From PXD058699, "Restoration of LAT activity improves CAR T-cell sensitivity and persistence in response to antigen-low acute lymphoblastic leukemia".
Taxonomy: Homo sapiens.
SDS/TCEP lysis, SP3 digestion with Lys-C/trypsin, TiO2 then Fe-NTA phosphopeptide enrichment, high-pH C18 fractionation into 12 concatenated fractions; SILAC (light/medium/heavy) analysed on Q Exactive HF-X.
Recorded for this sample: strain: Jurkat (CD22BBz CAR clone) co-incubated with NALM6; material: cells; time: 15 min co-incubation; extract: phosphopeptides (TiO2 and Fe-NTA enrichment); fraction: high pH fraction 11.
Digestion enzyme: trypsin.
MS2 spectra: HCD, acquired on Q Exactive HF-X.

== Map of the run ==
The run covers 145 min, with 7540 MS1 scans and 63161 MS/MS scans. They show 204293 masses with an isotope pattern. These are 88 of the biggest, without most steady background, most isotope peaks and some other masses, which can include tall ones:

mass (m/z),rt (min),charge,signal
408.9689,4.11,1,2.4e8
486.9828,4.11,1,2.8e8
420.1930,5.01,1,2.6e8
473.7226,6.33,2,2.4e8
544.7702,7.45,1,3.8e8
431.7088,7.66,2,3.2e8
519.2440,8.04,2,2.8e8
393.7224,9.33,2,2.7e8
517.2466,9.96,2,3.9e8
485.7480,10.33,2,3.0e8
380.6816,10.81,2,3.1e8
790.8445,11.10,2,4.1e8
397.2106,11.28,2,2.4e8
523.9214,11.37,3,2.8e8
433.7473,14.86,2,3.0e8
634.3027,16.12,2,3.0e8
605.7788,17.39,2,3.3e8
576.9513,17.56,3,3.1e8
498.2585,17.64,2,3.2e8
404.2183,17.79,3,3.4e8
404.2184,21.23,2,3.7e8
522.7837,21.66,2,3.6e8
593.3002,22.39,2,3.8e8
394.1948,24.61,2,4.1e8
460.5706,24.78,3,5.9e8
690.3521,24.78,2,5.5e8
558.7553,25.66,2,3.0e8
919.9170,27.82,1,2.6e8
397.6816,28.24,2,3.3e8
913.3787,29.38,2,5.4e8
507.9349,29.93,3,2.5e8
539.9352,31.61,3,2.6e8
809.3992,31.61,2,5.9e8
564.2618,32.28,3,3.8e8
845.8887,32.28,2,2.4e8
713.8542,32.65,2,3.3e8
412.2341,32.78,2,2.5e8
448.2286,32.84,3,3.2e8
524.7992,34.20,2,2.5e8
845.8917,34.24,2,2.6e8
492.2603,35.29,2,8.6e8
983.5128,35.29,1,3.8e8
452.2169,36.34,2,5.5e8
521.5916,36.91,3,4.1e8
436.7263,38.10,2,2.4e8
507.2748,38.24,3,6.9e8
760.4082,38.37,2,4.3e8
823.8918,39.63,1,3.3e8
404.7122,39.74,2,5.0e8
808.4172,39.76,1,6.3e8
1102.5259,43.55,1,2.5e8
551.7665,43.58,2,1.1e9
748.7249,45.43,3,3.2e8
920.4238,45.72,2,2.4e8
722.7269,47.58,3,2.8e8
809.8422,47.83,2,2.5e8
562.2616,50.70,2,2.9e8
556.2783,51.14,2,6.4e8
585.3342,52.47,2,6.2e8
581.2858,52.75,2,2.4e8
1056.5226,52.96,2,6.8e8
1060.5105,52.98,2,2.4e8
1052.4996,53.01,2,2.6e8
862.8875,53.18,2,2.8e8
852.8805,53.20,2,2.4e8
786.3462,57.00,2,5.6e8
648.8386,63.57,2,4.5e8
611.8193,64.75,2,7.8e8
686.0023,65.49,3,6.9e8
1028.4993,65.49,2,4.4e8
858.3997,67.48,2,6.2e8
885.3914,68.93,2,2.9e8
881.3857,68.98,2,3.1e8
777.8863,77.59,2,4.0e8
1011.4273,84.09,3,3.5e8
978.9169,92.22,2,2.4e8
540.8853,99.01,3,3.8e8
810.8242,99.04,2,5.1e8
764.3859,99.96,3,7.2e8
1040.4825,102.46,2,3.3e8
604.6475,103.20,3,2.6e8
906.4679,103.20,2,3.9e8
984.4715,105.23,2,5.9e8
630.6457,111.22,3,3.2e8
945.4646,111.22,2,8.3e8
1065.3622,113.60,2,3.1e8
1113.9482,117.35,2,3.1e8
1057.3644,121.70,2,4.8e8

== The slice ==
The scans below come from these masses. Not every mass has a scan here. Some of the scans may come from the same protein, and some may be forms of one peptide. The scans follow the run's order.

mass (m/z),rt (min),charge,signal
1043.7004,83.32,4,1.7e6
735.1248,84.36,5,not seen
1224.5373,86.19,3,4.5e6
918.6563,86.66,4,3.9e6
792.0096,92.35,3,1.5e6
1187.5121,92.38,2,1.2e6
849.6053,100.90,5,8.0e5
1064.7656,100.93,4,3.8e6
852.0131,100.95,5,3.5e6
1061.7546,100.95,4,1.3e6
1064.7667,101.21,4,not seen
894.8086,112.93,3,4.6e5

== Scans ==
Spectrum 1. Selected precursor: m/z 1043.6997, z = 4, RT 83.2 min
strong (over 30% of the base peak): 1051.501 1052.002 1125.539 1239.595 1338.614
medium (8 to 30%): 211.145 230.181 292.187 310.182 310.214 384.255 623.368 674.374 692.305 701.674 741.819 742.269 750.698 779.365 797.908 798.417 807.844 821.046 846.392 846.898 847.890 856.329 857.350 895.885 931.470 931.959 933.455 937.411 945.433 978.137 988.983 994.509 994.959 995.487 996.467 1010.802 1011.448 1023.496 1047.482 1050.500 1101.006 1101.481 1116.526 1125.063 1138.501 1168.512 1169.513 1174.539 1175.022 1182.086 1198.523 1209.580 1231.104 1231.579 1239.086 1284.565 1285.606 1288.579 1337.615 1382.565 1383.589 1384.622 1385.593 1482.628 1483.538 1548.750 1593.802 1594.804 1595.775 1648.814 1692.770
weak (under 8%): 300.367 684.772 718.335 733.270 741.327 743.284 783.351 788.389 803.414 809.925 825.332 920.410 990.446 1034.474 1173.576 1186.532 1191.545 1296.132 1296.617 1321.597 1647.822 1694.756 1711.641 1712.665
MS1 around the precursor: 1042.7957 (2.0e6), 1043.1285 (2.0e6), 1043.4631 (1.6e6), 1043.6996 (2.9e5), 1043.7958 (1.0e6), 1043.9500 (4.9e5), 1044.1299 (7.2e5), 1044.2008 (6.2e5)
Hits:
- K[Label:2H(4)]PAT[Phospho]PAEDDEDDDIDLFGS[Phospho]DNEEEDK[Label:2H(4)]EAAQLR[Label:13C(6)]EER[Label:13C(6)]: 90%
Source protein: Elongation factor 1-delta (EEF1D, P29692)
Labelled peaks:
310.182  y(2)
623.368  y(10)++
809.925  y(13)++
931.470  y(15)++
988.983  y(16)++
1101.006  y(18)++
1174.539  y(19)++
783.351  y(19)+++
821.046  y(20)+++
1288.579  y(21)++
1198.523  y(30)+++
230.181  b(2)
779.365  b(7)
684.772  b(12)++
1483.538  b(13)
742.269  b(13)++
1711.641  b(15)
856.329  b(15)++
1023.496  y(17)-H3PO4++
1052.002  y(18)-H3PO4++
1125.539  y(19)-H3PO4++
1182.086  y(20)-H3PO4++
1239.595  y(21)-H3PO4++
1296.132  y(22)-H3PO4++
384.255  b(4)-H3PO4
733.270  b(13)-H2O++
937.411  b(17)-H3PO4++

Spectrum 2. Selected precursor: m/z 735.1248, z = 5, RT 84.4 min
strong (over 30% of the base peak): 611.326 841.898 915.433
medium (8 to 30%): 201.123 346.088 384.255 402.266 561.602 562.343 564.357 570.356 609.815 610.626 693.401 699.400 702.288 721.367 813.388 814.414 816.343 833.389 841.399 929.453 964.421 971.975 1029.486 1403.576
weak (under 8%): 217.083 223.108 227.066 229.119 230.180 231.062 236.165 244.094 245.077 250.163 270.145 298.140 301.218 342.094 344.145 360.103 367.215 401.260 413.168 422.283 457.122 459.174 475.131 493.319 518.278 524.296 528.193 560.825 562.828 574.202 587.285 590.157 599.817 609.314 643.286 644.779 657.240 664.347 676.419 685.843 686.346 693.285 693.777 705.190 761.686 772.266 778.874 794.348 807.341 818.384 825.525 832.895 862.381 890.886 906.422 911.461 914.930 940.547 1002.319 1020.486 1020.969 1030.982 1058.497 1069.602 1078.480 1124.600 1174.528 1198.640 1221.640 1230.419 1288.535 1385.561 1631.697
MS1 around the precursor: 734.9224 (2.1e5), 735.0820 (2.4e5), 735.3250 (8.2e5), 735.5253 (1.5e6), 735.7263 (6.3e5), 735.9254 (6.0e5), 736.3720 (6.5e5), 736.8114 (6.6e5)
Hits:
- K[Label:2H(4)]PATPAEDDEDDDIDLFGS[Phospho]DNEEEDK[Label:2H(4)]EAAQLR[Label:13C(6)]: 99%
Source protein: Elongation factor 1-delta (EEF1D, P29692)
Labelled peaks:
422.283  y(3)
493.319  y(4)
564.357  y(5)
693.401  y(6)
825.525  y(7)
940.547  y(8)
1069.602  y(9)
1198.640  y(10)
599.817  y(10)++
664.347  y(11)++
721.367  y(12)++
778.874  y(13)++
862.381  y(14)++
890.886  y(15)++
964.421  y(16)++
643.286  y(16)+++
1020.969  y(17)++
1078.480  y(18)++
230.180  b(2)
301.218  b(3)
402.266  b(4)
250.163  b(5)++
570.356  b(6)
699.400  b(7)
814.414  b(8)
929.453  b(9)
1058.497  b(10)
1288.535  b(12)
644.779  b(12)++
1403.576  b(13)
702.288  b(13)++
1631.697  b(15)
816.343  b(15)++
813.388  y(14)-H3PO4++
841.898  y(15)-H3PO4++
915.433  y(16)-H3PO4++
971.975  y(17)-H3PO4++
1029.486  y(18)-H3PO4++
384.255  b(4)-H2O
1385.561  b(13)-H2O
693.285  b(13)-H2O++
693.777  b(13)-NH3++
807.341  b(15)-H2O++
201.123  internal DI-CO
217.083  internal ED-CO
227.066  internal ED-H2O
229.119  internal DI
231.062  internal DD
244.094  internal NE
245.077  internal ED
270.145  internal PAT
298.140  internal PAE
342.094  internal EDD-H2O
344.145  internal DDI
346.088  internal DDD
360.103  internal EDD
413.168  internal PAED
459.174  internal DDDI
475.131  internal DDED
528.193  internal PAEDD
657.240  internal PAEDDE

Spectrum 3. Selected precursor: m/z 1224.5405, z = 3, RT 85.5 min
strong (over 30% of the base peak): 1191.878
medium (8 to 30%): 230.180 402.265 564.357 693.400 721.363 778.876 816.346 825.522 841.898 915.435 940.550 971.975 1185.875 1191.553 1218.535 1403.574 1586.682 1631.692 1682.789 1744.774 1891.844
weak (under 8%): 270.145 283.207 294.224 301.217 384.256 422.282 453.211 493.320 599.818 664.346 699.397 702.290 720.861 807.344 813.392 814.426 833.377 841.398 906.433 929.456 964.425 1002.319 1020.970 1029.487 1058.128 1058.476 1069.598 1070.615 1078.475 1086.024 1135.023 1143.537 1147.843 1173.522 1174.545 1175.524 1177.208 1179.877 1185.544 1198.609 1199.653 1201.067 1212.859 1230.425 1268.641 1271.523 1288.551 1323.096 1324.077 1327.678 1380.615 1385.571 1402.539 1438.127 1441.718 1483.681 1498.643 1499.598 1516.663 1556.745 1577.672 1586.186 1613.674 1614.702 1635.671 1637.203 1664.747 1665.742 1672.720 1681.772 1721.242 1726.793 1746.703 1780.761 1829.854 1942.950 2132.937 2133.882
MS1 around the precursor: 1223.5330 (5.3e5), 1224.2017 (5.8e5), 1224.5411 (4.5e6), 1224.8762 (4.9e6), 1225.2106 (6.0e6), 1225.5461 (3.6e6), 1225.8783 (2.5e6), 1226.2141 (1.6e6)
The same neutral mass as scan 2, in a different charge state. Recurring here: that scan's y(9), y(10)++, y(11)++, y(12)++, y(13)++, y(16)++, y(17)++ and y(18)++.
Hits:
- K[Label:2H(4)]PATPAEDDEDDDIDLFGS[Phospho]DNEEEDK[Label:2H(4)]EAAQLR[Label:13C(6)]: 99%
Source protein: Elongation factor 1-delta (EEF1D, P29692)
Labelled peaks:
294.224  y(2)
422.282  y(3)
493.320  y(4)
564.357  y(5)
693.400  y(6)
825.522  y(7)
940.550  y(8)
1069.598  y(9)
599.818  y(10)++
1327.678  y(11)
664.346  y(11)++
1441.718  y(12)
721.363  y(12)++
1556.745  y(13)
778.876  y(13)++
1780.761  y(15)
964.425  y(16)++
1020.970  y(17)++
1078.475  y(18)++
1135.023  y(19)++
1635.671  y(28)++
230.180  b(2)
301.217  b(3)
402.265  b(4)
699.397  b(7)
814.426  b(8)
929.456  b(9)
1173.522  b(11)
1288.551  b(12)
1403.574  b(13)
702.290  b(13)++
1516.663  b(14)
1631.692  b(15)
816.346  b(15)++
1744.774  b(16)
1891.844  b(17)
813.392  y(14)-H3PO4++
1682.789  y(15)-H3PO4
841.898  y(15)-H3PO4++
1829.854  y(16)-H3PO4
915.435  y(16)-H3PO4++
1942.950  y(17)-H3PO4
971.975  y(17)-H3PO4++
1029.487  y(18)-H3PO4++
1086.024  y(19)-H3PO4++
1143.537  y(20)-H3PO4++
1201.067  y(21)-H3PO4++
1323.096  y(23)-H3PO4++
1380.615  y(24)-H3PO4++
1438.127  y(25)-H3PO4++
1586.682  y(28)-H3PO4++
1637.203  y(29)-H3PO4++
1672.720  y(30)-H3PO4++
1721.242  y(31)-H3PO4++
283.207  b(3)-H2O
384.256  b(4)-H2O
1271.523  b(12)-NH3
1385.571  b(13)-H2O
1498.643  b(14)-H2O
1613.674  b(15)-H2O
807.344  b(15)-H2O++
1191.878  prec-H3PO4+++
1218.535  prec-H2O+++
270.145  internal PAT

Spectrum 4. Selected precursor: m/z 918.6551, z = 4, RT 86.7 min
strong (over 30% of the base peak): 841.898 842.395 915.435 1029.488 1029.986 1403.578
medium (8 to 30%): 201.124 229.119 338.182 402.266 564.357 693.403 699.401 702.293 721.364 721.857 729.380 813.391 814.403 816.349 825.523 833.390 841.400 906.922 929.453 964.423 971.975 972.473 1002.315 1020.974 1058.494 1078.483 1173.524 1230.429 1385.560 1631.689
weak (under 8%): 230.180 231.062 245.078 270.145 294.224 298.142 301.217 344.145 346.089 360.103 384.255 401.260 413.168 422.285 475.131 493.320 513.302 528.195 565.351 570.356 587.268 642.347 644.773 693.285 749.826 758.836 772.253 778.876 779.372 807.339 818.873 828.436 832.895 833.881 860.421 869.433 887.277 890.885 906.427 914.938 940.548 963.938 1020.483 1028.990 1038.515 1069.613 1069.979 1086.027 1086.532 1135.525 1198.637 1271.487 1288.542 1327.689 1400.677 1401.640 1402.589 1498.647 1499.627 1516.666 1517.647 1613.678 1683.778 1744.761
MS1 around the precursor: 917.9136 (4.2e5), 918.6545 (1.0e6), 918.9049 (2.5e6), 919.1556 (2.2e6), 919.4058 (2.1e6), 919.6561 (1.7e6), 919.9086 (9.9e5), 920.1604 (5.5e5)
The same neutral mass as scan 2, in a different charge state, but 2 min later. The peaks in common include scan 2's y(8), y(10), y(12)++, y(13)++, y(15)++, y(16)++, y(17)++ and y(18)++.
Hits:
- K[Label:2H(4)]PATPAEDDEDDDIDLFGS[Phospho]DNEEEDK[Label:2H(4)]EAAQLR[Label:13C(6)]: 98%
Source protein: Elongation factor 1-delta (EEF1D, P29692)
Labelled peaks:
294.224  y(2)
422.285  y(3)
493.320  y(4)
564.357  y(5)
693.403  y(6)
825.523  y(7)
940.548  y(8)
1198.637  y(10)
1327.689  y(11)
721.364  y(12)++
778.876  y(13)++
890.885  y(15)++
964.423  y(16)++
1020.974  y(17)++
1078.483  y(18)++
230.180  b(2)
301.217  b(3)
402.266  b(4)
570.356  b(6)
699.401  b(7)
929.453  b(9)
1058.494  b(10)
1173.524  b(11)
587.268  b(11)++
1288.542  b(12)
644.773  b(12)++
1403.578  b(13)
702.293  b(13)++
1516.666  b(14)
758.836  b(14)++
1631.689  b(15)
816.349  b(15)++
1744.761  b(16)
813.391  y(14)-H3PO4++
841.898  y(15)-H3PO4++
915.435  y(16)-H3PO4++
971.975  y(17)-H3PO4++
1029.488  y(18)-H3PO4++
1086.027  y(19)-H3PO4++
384.255  b(4)-H2O
1385.560  b(13)-H2O
693.285  b(13)-H2O++
1498.647  b(14)-H2O
1499.627  b(14)-NH3
749.826  b(14)-H2O++
1613.678  b(15)-H2O
807.339  b(15)-H2O++
201.124  internal DI-CO
229.119  internal DI
231.062  internal DD
245.078  internal ED
270.145  internal PAT
298.142  internal PAE
344.145  internal DDI
346.089  internal DDD
360.103  internal EDD
413.168  internal PAED
475.131  internal DDED
528.195  internal PAEDD
779.372  y(13)++ M+1
842.395  y(15)-H3PO4++ M+1
972.473  y(17)-H3PO4++ M+1
1029.986  y(18)-H3PO4++ M+1
1086.532  y(19)-H3PO4++ M+1

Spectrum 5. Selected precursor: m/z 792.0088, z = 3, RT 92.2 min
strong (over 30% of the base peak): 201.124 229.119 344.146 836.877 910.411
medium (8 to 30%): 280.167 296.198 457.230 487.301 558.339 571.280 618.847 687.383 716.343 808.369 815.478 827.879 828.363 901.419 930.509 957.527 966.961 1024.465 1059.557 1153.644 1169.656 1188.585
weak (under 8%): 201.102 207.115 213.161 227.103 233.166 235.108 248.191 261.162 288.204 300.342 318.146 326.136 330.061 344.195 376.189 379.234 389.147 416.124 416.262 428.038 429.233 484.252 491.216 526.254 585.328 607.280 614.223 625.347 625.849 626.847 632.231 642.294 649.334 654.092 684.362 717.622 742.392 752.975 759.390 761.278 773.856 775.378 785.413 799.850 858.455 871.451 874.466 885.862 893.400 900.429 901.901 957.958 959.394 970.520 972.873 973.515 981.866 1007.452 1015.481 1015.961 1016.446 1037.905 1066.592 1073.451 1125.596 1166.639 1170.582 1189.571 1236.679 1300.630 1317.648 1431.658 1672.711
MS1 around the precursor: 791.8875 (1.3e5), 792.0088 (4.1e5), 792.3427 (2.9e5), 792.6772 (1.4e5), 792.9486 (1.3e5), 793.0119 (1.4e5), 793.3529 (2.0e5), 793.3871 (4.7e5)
Hits:
- DIDLFGS[Phospho]DNEEEDKEAAQLR: 99%
Source protein: Elongation factor 1-delta (EEF1D, P29692)
Labelled peaks:
288.204  y(2)
416.262  y(3)
487.301  y(4)
558.339  y(5)
687.383  y(6)
344.195  y(6)++
815.478  y(7)
930.509  y(8)
1059.557  y(9)
1188.585  y(10)
1317.648  y(11)
716.343  y(12)++
773.856  y(13)++
885.862  y(15)++
959.394  y(16)++
1073.451  y(18)++
229.119  b(2)
344.146  b(3)
457.230  b(4)
1170.582  y(10)-H2O
808.369  y(14)-H3PO4++
836.877  y(15)-H3PO4++
910.411  y(16)-H3PO4++
966.961  y(17)-H3PO4++
1024.465  y(18)-H3PO4++
326.136  b(3)-H2O
201.124  a(2)
429.233  a(4)
233.166  internal LF-CO
261.162  internal LF
376.189  internal DLF

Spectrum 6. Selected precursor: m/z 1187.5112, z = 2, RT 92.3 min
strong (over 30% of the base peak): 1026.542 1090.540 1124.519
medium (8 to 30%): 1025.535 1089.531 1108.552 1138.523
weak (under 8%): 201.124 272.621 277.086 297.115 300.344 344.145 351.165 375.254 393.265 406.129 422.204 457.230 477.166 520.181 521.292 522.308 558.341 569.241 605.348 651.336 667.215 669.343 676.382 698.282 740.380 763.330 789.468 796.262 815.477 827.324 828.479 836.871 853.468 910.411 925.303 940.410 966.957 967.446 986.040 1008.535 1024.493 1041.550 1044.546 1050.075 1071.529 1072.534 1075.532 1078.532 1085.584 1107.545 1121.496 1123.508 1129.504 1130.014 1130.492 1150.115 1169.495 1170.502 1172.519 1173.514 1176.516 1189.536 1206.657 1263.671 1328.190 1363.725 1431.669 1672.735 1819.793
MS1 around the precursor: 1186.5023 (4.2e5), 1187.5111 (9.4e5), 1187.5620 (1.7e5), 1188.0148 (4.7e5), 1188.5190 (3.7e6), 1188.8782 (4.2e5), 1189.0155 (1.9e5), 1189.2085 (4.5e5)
Same neutral mass as scan 5, at another charge and at about the same time. Shared peaks include that scan's b(3), b(4), y(5) and y(7).
Hits:
- DIDLFGS[Phospho]DNEEEDKEAAQLR: 90%
Source protein: Elongation factor 1-delta (EEF1D, P29692)
Labelled peaks:
558.341  y(5)
815.477  y(7)
1431.669  y(12)
1130.014  y(19)++
344.145  b(3)
457.230  b(4)
1041.550  y(9)-H2O
1672.735  y(15)-H3PO4
836.871  y(15)-H3PO4++
1819.793  y(16)-H3PO4
910.411  y(16)-H3PO4++
966.957  y(17)-H3PO4++
1121.496  y(19)-NH3++
201.124  a(2)
1138.523  prec-H3PO4++

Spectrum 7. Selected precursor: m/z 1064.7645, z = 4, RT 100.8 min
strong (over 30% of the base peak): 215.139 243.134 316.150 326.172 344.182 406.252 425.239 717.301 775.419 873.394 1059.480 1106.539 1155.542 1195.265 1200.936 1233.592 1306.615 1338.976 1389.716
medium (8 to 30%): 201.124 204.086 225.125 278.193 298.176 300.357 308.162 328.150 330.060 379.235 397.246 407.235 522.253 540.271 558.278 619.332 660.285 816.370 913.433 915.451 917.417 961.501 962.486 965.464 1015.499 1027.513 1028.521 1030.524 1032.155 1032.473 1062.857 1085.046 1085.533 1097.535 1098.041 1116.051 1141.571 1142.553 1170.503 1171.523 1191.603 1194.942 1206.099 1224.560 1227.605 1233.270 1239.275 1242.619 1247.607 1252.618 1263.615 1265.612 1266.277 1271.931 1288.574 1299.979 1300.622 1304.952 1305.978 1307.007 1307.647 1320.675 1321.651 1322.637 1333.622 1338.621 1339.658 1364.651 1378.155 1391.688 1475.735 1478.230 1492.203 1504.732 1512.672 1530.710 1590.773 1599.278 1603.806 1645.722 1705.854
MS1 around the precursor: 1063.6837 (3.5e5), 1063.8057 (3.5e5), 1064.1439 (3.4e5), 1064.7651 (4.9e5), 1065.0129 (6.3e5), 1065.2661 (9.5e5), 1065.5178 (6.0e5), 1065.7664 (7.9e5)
Hits:
- ELTVDPTAAGDVR[Label:13C(6)]PIMHHPPNQIDDLETQWGVGSS[Phospho]PQR[Label:13C(6)]: 75%
- ELTVDPTAAGDVR[Label:13C(6)]PIMHHPPNQIDDLETQWGVGS[Phospho]SPQR[Label:13C(6)]: 15%
The site of the modification is ambiguous.
Source protein: Kinesin-like protein KIF2A (KIF2A, O00139)
Labelled peaks (first sequence):
406.252  y(3)
660.285  y(5)
717.301  y(6)
816.370  y(7)
873.394  y(8)
1059.480  y(9)
1288.574  y(11)
1530.710  y(13)
1645.722  y(14)
1155.542  y(20)++
1062.857  y(27)+++
1233.592  y(33)+++
1271.931  y(34)+++
1304.952  y(35)+++
1338.621  y(36)+++
243.134  b(2)
344.182  b(3)
558.278  b(5)
1599.278  b(29)++
619.332  y(6)-H3PO4
775.419  y(8)-H3PO4
961.501  y(9)-H3PO4
1170.503  y(10)-NH3
1512.672  y(13)-H2O
1106.539  y(20)-H3PO4++
225.125  b(2)-H2O
326.172  b(3)-H2O
425.239  b(4)-H2O
540.271  b(5)-H2O
1475.735  b(27)-H2O++
1590.773  b(29)-NH3++
215.139  a(2)
201.124  internal TV
316.150  internal TVD

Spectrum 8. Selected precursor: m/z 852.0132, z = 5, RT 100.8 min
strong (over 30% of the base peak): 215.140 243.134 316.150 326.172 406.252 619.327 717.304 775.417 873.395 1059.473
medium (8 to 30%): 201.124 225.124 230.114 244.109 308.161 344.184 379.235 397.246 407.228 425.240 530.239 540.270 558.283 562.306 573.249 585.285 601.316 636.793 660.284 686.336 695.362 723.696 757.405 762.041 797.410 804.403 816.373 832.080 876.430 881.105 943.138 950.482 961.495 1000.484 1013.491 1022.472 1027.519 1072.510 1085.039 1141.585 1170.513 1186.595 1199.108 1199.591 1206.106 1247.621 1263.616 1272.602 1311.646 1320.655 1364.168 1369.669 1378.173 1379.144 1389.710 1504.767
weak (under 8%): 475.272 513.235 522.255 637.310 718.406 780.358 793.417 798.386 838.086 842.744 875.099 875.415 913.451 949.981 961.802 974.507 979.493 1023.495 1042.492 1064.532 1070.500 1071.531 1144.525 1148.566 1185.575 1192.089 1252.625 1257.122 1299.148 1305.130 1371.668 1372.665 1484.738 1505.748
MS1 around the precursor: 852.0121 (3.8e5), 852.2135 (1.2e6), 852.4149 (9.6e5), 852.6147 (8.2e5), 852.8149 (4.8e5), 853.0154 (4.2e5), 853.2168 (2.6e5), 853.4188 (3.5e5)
Hits:
- ELTVDPTAAGDVR[Label:13C(6)]PIMHHPPNQIDDLETQWGVGSS[Phospho]PQR[Label:13C(6)]: 90%
Source protein: Kinesin-like protein KIF2A (KIF2A, O00139)
Labelled peaks:
406.252  y(3)
573.249  y(4)
660.284  y(5)
717.304  y(6)
816.373  y(7)
873.395  y(8)
1059.473  y(9)
530.239  y(9)++
243.134  b(2)
344.184  b(3)
558.283  b(5)
1070.500  b(11)
1192.089  b(22)++
1484.738  b(27)++
1199.591  b(33)+++
475.272  y(4)-H3PO4
562.306  y(5)-H3PO4
619.327  y(6)-H3PO4
775.417  y(8)-H3PO4
961.495  y(9)-H3PO4
1170.513  y(10)-NH3
225.124  b(2)-H2O
326.172  b(3)-H2O
425.240  b(4)-H2O
540.270  b(5)-H2O
215.140  a(2)
201.124  internal TV
230.114  internal TQ
244.109  internal WG
316.150  internal TVD
513.235  internal PTAAGD

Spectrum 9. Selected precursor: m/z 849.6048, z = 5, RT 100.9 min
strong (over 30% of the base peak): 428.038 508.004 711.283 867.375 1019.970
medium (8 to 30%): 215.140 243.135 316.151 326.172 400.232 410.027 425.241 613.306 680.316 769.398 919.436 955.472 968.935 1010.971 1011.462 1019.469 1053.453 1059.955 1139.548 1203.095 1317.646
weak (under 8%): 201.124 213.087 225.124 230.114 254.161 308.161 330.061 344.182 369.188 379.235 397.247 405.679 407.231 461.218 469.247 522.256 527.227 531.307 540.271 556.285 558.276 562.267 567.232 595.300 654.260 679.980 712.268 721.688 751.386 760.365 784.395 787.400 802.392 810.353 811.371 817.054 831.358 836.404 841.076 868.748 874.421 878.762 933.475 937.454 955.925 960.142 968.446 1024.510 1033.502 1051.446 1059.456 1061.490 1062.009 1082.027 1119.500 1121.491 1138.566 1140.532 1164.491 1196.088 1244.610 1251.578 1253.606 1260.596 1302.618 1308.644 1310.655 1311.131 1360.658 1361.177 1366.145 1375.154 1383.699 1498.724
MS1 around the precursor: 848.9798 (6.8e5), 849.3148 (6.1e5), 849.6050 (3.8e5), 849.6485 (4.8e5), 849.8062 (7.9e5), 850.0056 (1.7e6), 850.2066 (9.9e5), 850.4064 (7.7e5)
Relative to scan 8, the neutral mass is about 12.04 Da lighter. Shared peaks include that scan's b(2), b(3) and b(5).
Hits:
- ELTVDPTAAGDVRPIMHHPPNQIDDLETQWGVGSS[Phospho]PQR: 90%
Source protein: Kinesin-like protein KIF2A (KIF2A, O00139)
Labelled peaks:
400.232  y(3)
567.232  y(4)
654.260  y(5)
711.283  y(6)
810.353  y(7)
405.679  y(7)++
867.375  y(8)
1053.453  y(9)
527.227  y(9)++
243.135  b(2)
344.182  b(3)
558.276  b(5)
955.472  b(10)
1360.658  b(25)++
469.247  y(4)-H3PO4
556.285  y(5)-H3PO4
613.306  y(6)-H3PO4
769.398  y(8)-H3PO4
1164.491  y(10)-NH3
225.124  b(2)-H2O
326.172  b(3)-H2O
425.241  b(4)-H2O
540.271  b(5)-H2O
937.454  b(10)-H2O
1308.644  b(13)-NH3
215.140  a(2)
316.151  internal TVD

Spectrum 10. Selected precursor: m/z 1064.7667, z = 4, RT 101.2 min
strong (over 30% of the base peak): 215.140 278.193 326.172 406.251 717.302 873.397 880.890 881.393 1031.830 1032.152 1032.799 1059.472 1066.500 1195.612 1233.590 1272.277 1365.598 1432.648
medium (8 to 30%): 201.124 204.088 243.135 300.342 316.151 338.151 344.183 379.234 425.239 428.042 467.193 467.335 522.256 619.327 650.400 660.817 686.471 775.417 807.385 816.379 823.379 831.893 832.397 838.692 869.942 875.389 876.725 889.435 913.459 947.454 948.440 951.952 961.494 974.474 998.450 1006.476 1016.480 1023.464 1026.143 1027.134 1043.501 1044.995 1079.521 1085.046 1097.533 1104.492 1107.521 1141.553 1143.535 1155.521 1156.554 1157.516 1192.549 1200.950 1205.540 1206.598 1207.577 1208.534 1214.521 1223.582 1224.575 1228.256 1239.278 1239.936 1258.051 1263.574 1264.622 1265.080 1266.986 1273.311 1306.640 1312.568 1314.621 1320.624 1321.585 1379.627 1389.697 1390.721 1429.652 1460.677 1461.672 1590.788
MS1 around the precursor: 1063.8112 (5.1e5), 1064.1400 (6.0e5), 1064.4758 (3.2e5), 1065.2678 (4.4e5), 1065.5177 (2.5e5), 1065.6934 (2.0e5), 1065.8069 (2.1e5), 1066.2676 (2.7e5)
Same neutral mass as scan 8, at another charge and at about the same time. Shared peaks include scan 8's b(2), b(3), y(3), y(6), y(7), y(8) and y(9).
Hits:
- ELTVDPTAAGDVR[Label:13C(6)]PIMHHPPNQIDDLETQWGVGSS[Phospho]PQR[Label:13C(6)]: 70%
- ELTVDPTAAGDVR[Label:13C(6)]PIMHHPPNQIDDLETQWGVGS[Phospho]SPQR[Label:13C(6)]: 15%
The site of the modification is ambiguous.
Source protein: Kinesin-like protein KIF2A (KIF2A, O00139)
Labelled peaks (first sequence):
406.251  y(3)
717.302  y(6)
816.379  y(7)
873.397  y(8)
1059.472  y(9)
823.379  y(14)++
880.890  y(15)++
1155.521  y(20)++
1233.590  y(33)+++
243.135  b(2)
344.183  b(3)
619.327  y(6)-H3PO4
775.417  y(8)-H3PO4
961.494  y(9)-H3PO4
831.893  y(15)-H3PO4++
326.172  b(3)-H2O
425.239  b(4)-H2O
1590.788  b(29)-NH3++
215.140  a(2)
316.151  internal TVD
832.397  y(15)-H3PO4++ M+1
881.393  y(15)++ M+1

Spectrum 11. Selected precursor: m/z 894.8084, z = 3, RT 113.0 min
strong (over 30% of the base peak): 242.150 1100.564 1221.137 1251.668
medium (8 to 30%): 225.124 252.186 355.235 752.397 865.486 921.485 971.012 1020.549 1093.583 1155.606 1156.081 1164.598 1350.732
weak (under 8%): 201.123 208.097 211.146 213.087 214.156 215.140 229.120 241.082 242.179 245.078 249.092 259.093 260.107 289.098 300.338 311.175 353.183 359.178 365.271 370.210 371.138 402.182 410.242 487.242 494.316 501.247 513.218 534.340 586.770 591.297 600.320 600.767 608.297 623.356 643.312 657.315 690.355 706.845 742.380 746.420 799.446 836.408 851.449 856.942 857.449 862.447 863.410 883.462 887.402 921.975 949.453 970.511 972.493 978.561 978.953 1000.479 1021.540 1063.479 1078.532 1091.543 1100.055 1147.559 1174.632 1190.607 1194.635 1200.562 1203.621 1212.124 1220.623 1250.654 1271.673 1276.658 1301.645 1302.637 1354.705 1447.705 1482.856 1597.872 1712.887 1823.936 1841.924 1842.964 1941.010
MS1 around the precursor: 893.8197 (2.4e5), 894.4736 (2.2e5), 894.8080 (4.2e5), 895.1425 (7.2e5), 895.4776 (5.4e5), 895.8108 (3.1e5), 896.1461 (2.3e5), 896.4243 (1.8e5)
Hits:
- LQIQC[Carbamidomethyl]VVEDDK[Label:2H(4)]VGTDLLEEEITK[Label:2H(4)]: 99%
Source protein: Elongation factor 1-delta (EEF1D, P29692)
Labelled peaks:
252.186  y(2)
365.271  y(3)
494.316  y(4)
623.356  y(5)
752.397  y(6)
865.486  y(7)
978.561  y(8)
1093.583  y(9)
1194.635  y(10)
1251.668  y(11)
1350.732  y(12)
1482.856  y(13)
1597.872  y(14)
799.446  y(14)++
1712.887  y(15)
856.942  y(15)++
1841.924  y(16)
921.485  y(16)++
1941.010  y(17)
971.012  y(17)++
1020.549  y(18)++
1100.564  y(19)++
1164.598  y(20)++
1221.137  y(21)++
242.150  b(2)
355.235  b(3)
643.312  b(5)
742.380  b(6)
970.511  b(8)
1200.562  b(10)
1823.936  y(16)-H2O
1091.543  y(19)-H2O++
1155.606  y(20)-H2O++
1156.081  y(20)-NH3++
1212.124  y(21)-H2O++
1276.658  y(22)-NH3++
225.124  b(2)-NH3
1021.540  b(18)-H2O++
214.156  a(2)
201.123  internal VE-CO
215.140  internal IT
229.120  internal VE
241.082  internal EE-H2O
245.078  internal ED
259.093  internal EE
260.107  internal C[Carbamidomethyl]V
289.098  internal QC[Carbamidomethyl]
359.178  internal C[Carbamidomethyl]VV
370.210  internal QIQ
402.182  internal IQC[Carbamidomethyl]
501.247  internal IQC[Carbamidomethyl]V
857.449  y(15)++ M+1

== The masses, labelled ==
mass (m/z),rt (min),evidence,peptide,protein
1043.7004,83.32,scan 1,K[Label:2H(4)]PAT[Phospho]PAEDDEDDDIDLFGS[Phospho]DNEEEDK[Label:2H(4)]EAAQLR[Label:13C(6)]EER[Label:13C(6)],EEF1D
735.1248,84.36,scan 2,K[Label:2H(4)]PATPAEDDEDDDIDLFGS[Phospho]DNEEEDK[Label:2H(4)]EAAQLR[Label:13C(6)],EEF1D
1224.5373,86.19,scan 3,K[Label:2H(4)]PATPAEDDEDDDIDLFGS[Phospho]DNEEEDK[Label:2H(4)]EAAQLR[Label:13C(6)],EEF1D
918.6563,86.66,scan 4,K[Label:2H(4)]PATPAEDDEDDDIDLFGS[Phospho]DNEEEDK[Label:2H(4)]EAAQLR[Label:13C(6)],EEF1D
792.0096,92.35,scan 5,DIDLFGS[Phospho]DNEEEDKEAAQLR,EEF1D
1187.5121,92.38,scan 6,DIDLFGS[Phospho]DNEEEDKEAAQLR,EEF1D
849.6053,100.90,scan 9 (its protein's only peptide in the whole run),ELTVDPTAAGDVRPIMHHPPNQIDDLETQWGVGSS[Phospho]PQR,KIF2A (rests on one peptide)
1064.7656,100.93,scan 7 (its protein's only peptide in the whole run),ELTVDPTAAGDVR[Label:13C(6)]PIMHHPPNQIDDLETQWGVGSS[Phospho]PQR[Label:13C(6)] (site uncertain),KIF2A (rests on one peptide)
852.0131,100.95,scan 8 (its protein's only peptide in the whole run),ELTVDPTAAGDVR[Label:13C(6)]PIMHHPPNQIDDLETQWGVGSS[Phospho]PQR[Label:13C(6)],KIF2A (rests on one peptide)
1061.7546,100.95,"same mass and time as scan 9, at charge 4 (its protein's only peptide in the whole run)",ELTVDPTAAGDVRPIMHHPPNQIDDLETQWGVGSS[Phospho]PQR,KIF2A (rests on one peptide)
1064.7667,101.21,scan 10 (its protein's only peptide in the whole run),ELTVDPTAAGDVR[Label:13C(6)]PIMHHPPNQIDDLETQWGVGSS[Phospho]PQR[Label:13C(6)] (site uncertain),KIF2A (rests on one peptide)
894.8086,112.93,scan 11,LQIQC[Carbamidomethyl]VVEDDK[Label:2H(4)]VGTDLLEEEITK[Label:2H(4)],EEF1D

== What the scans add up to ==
- Scans 1, 2, 3, 4, 5, 6 and 11: 4 peptides of Elongation factor 1-delta (EEF1D, P29692). These scans cover residues 144-178 and 243-265 of its 281 residues.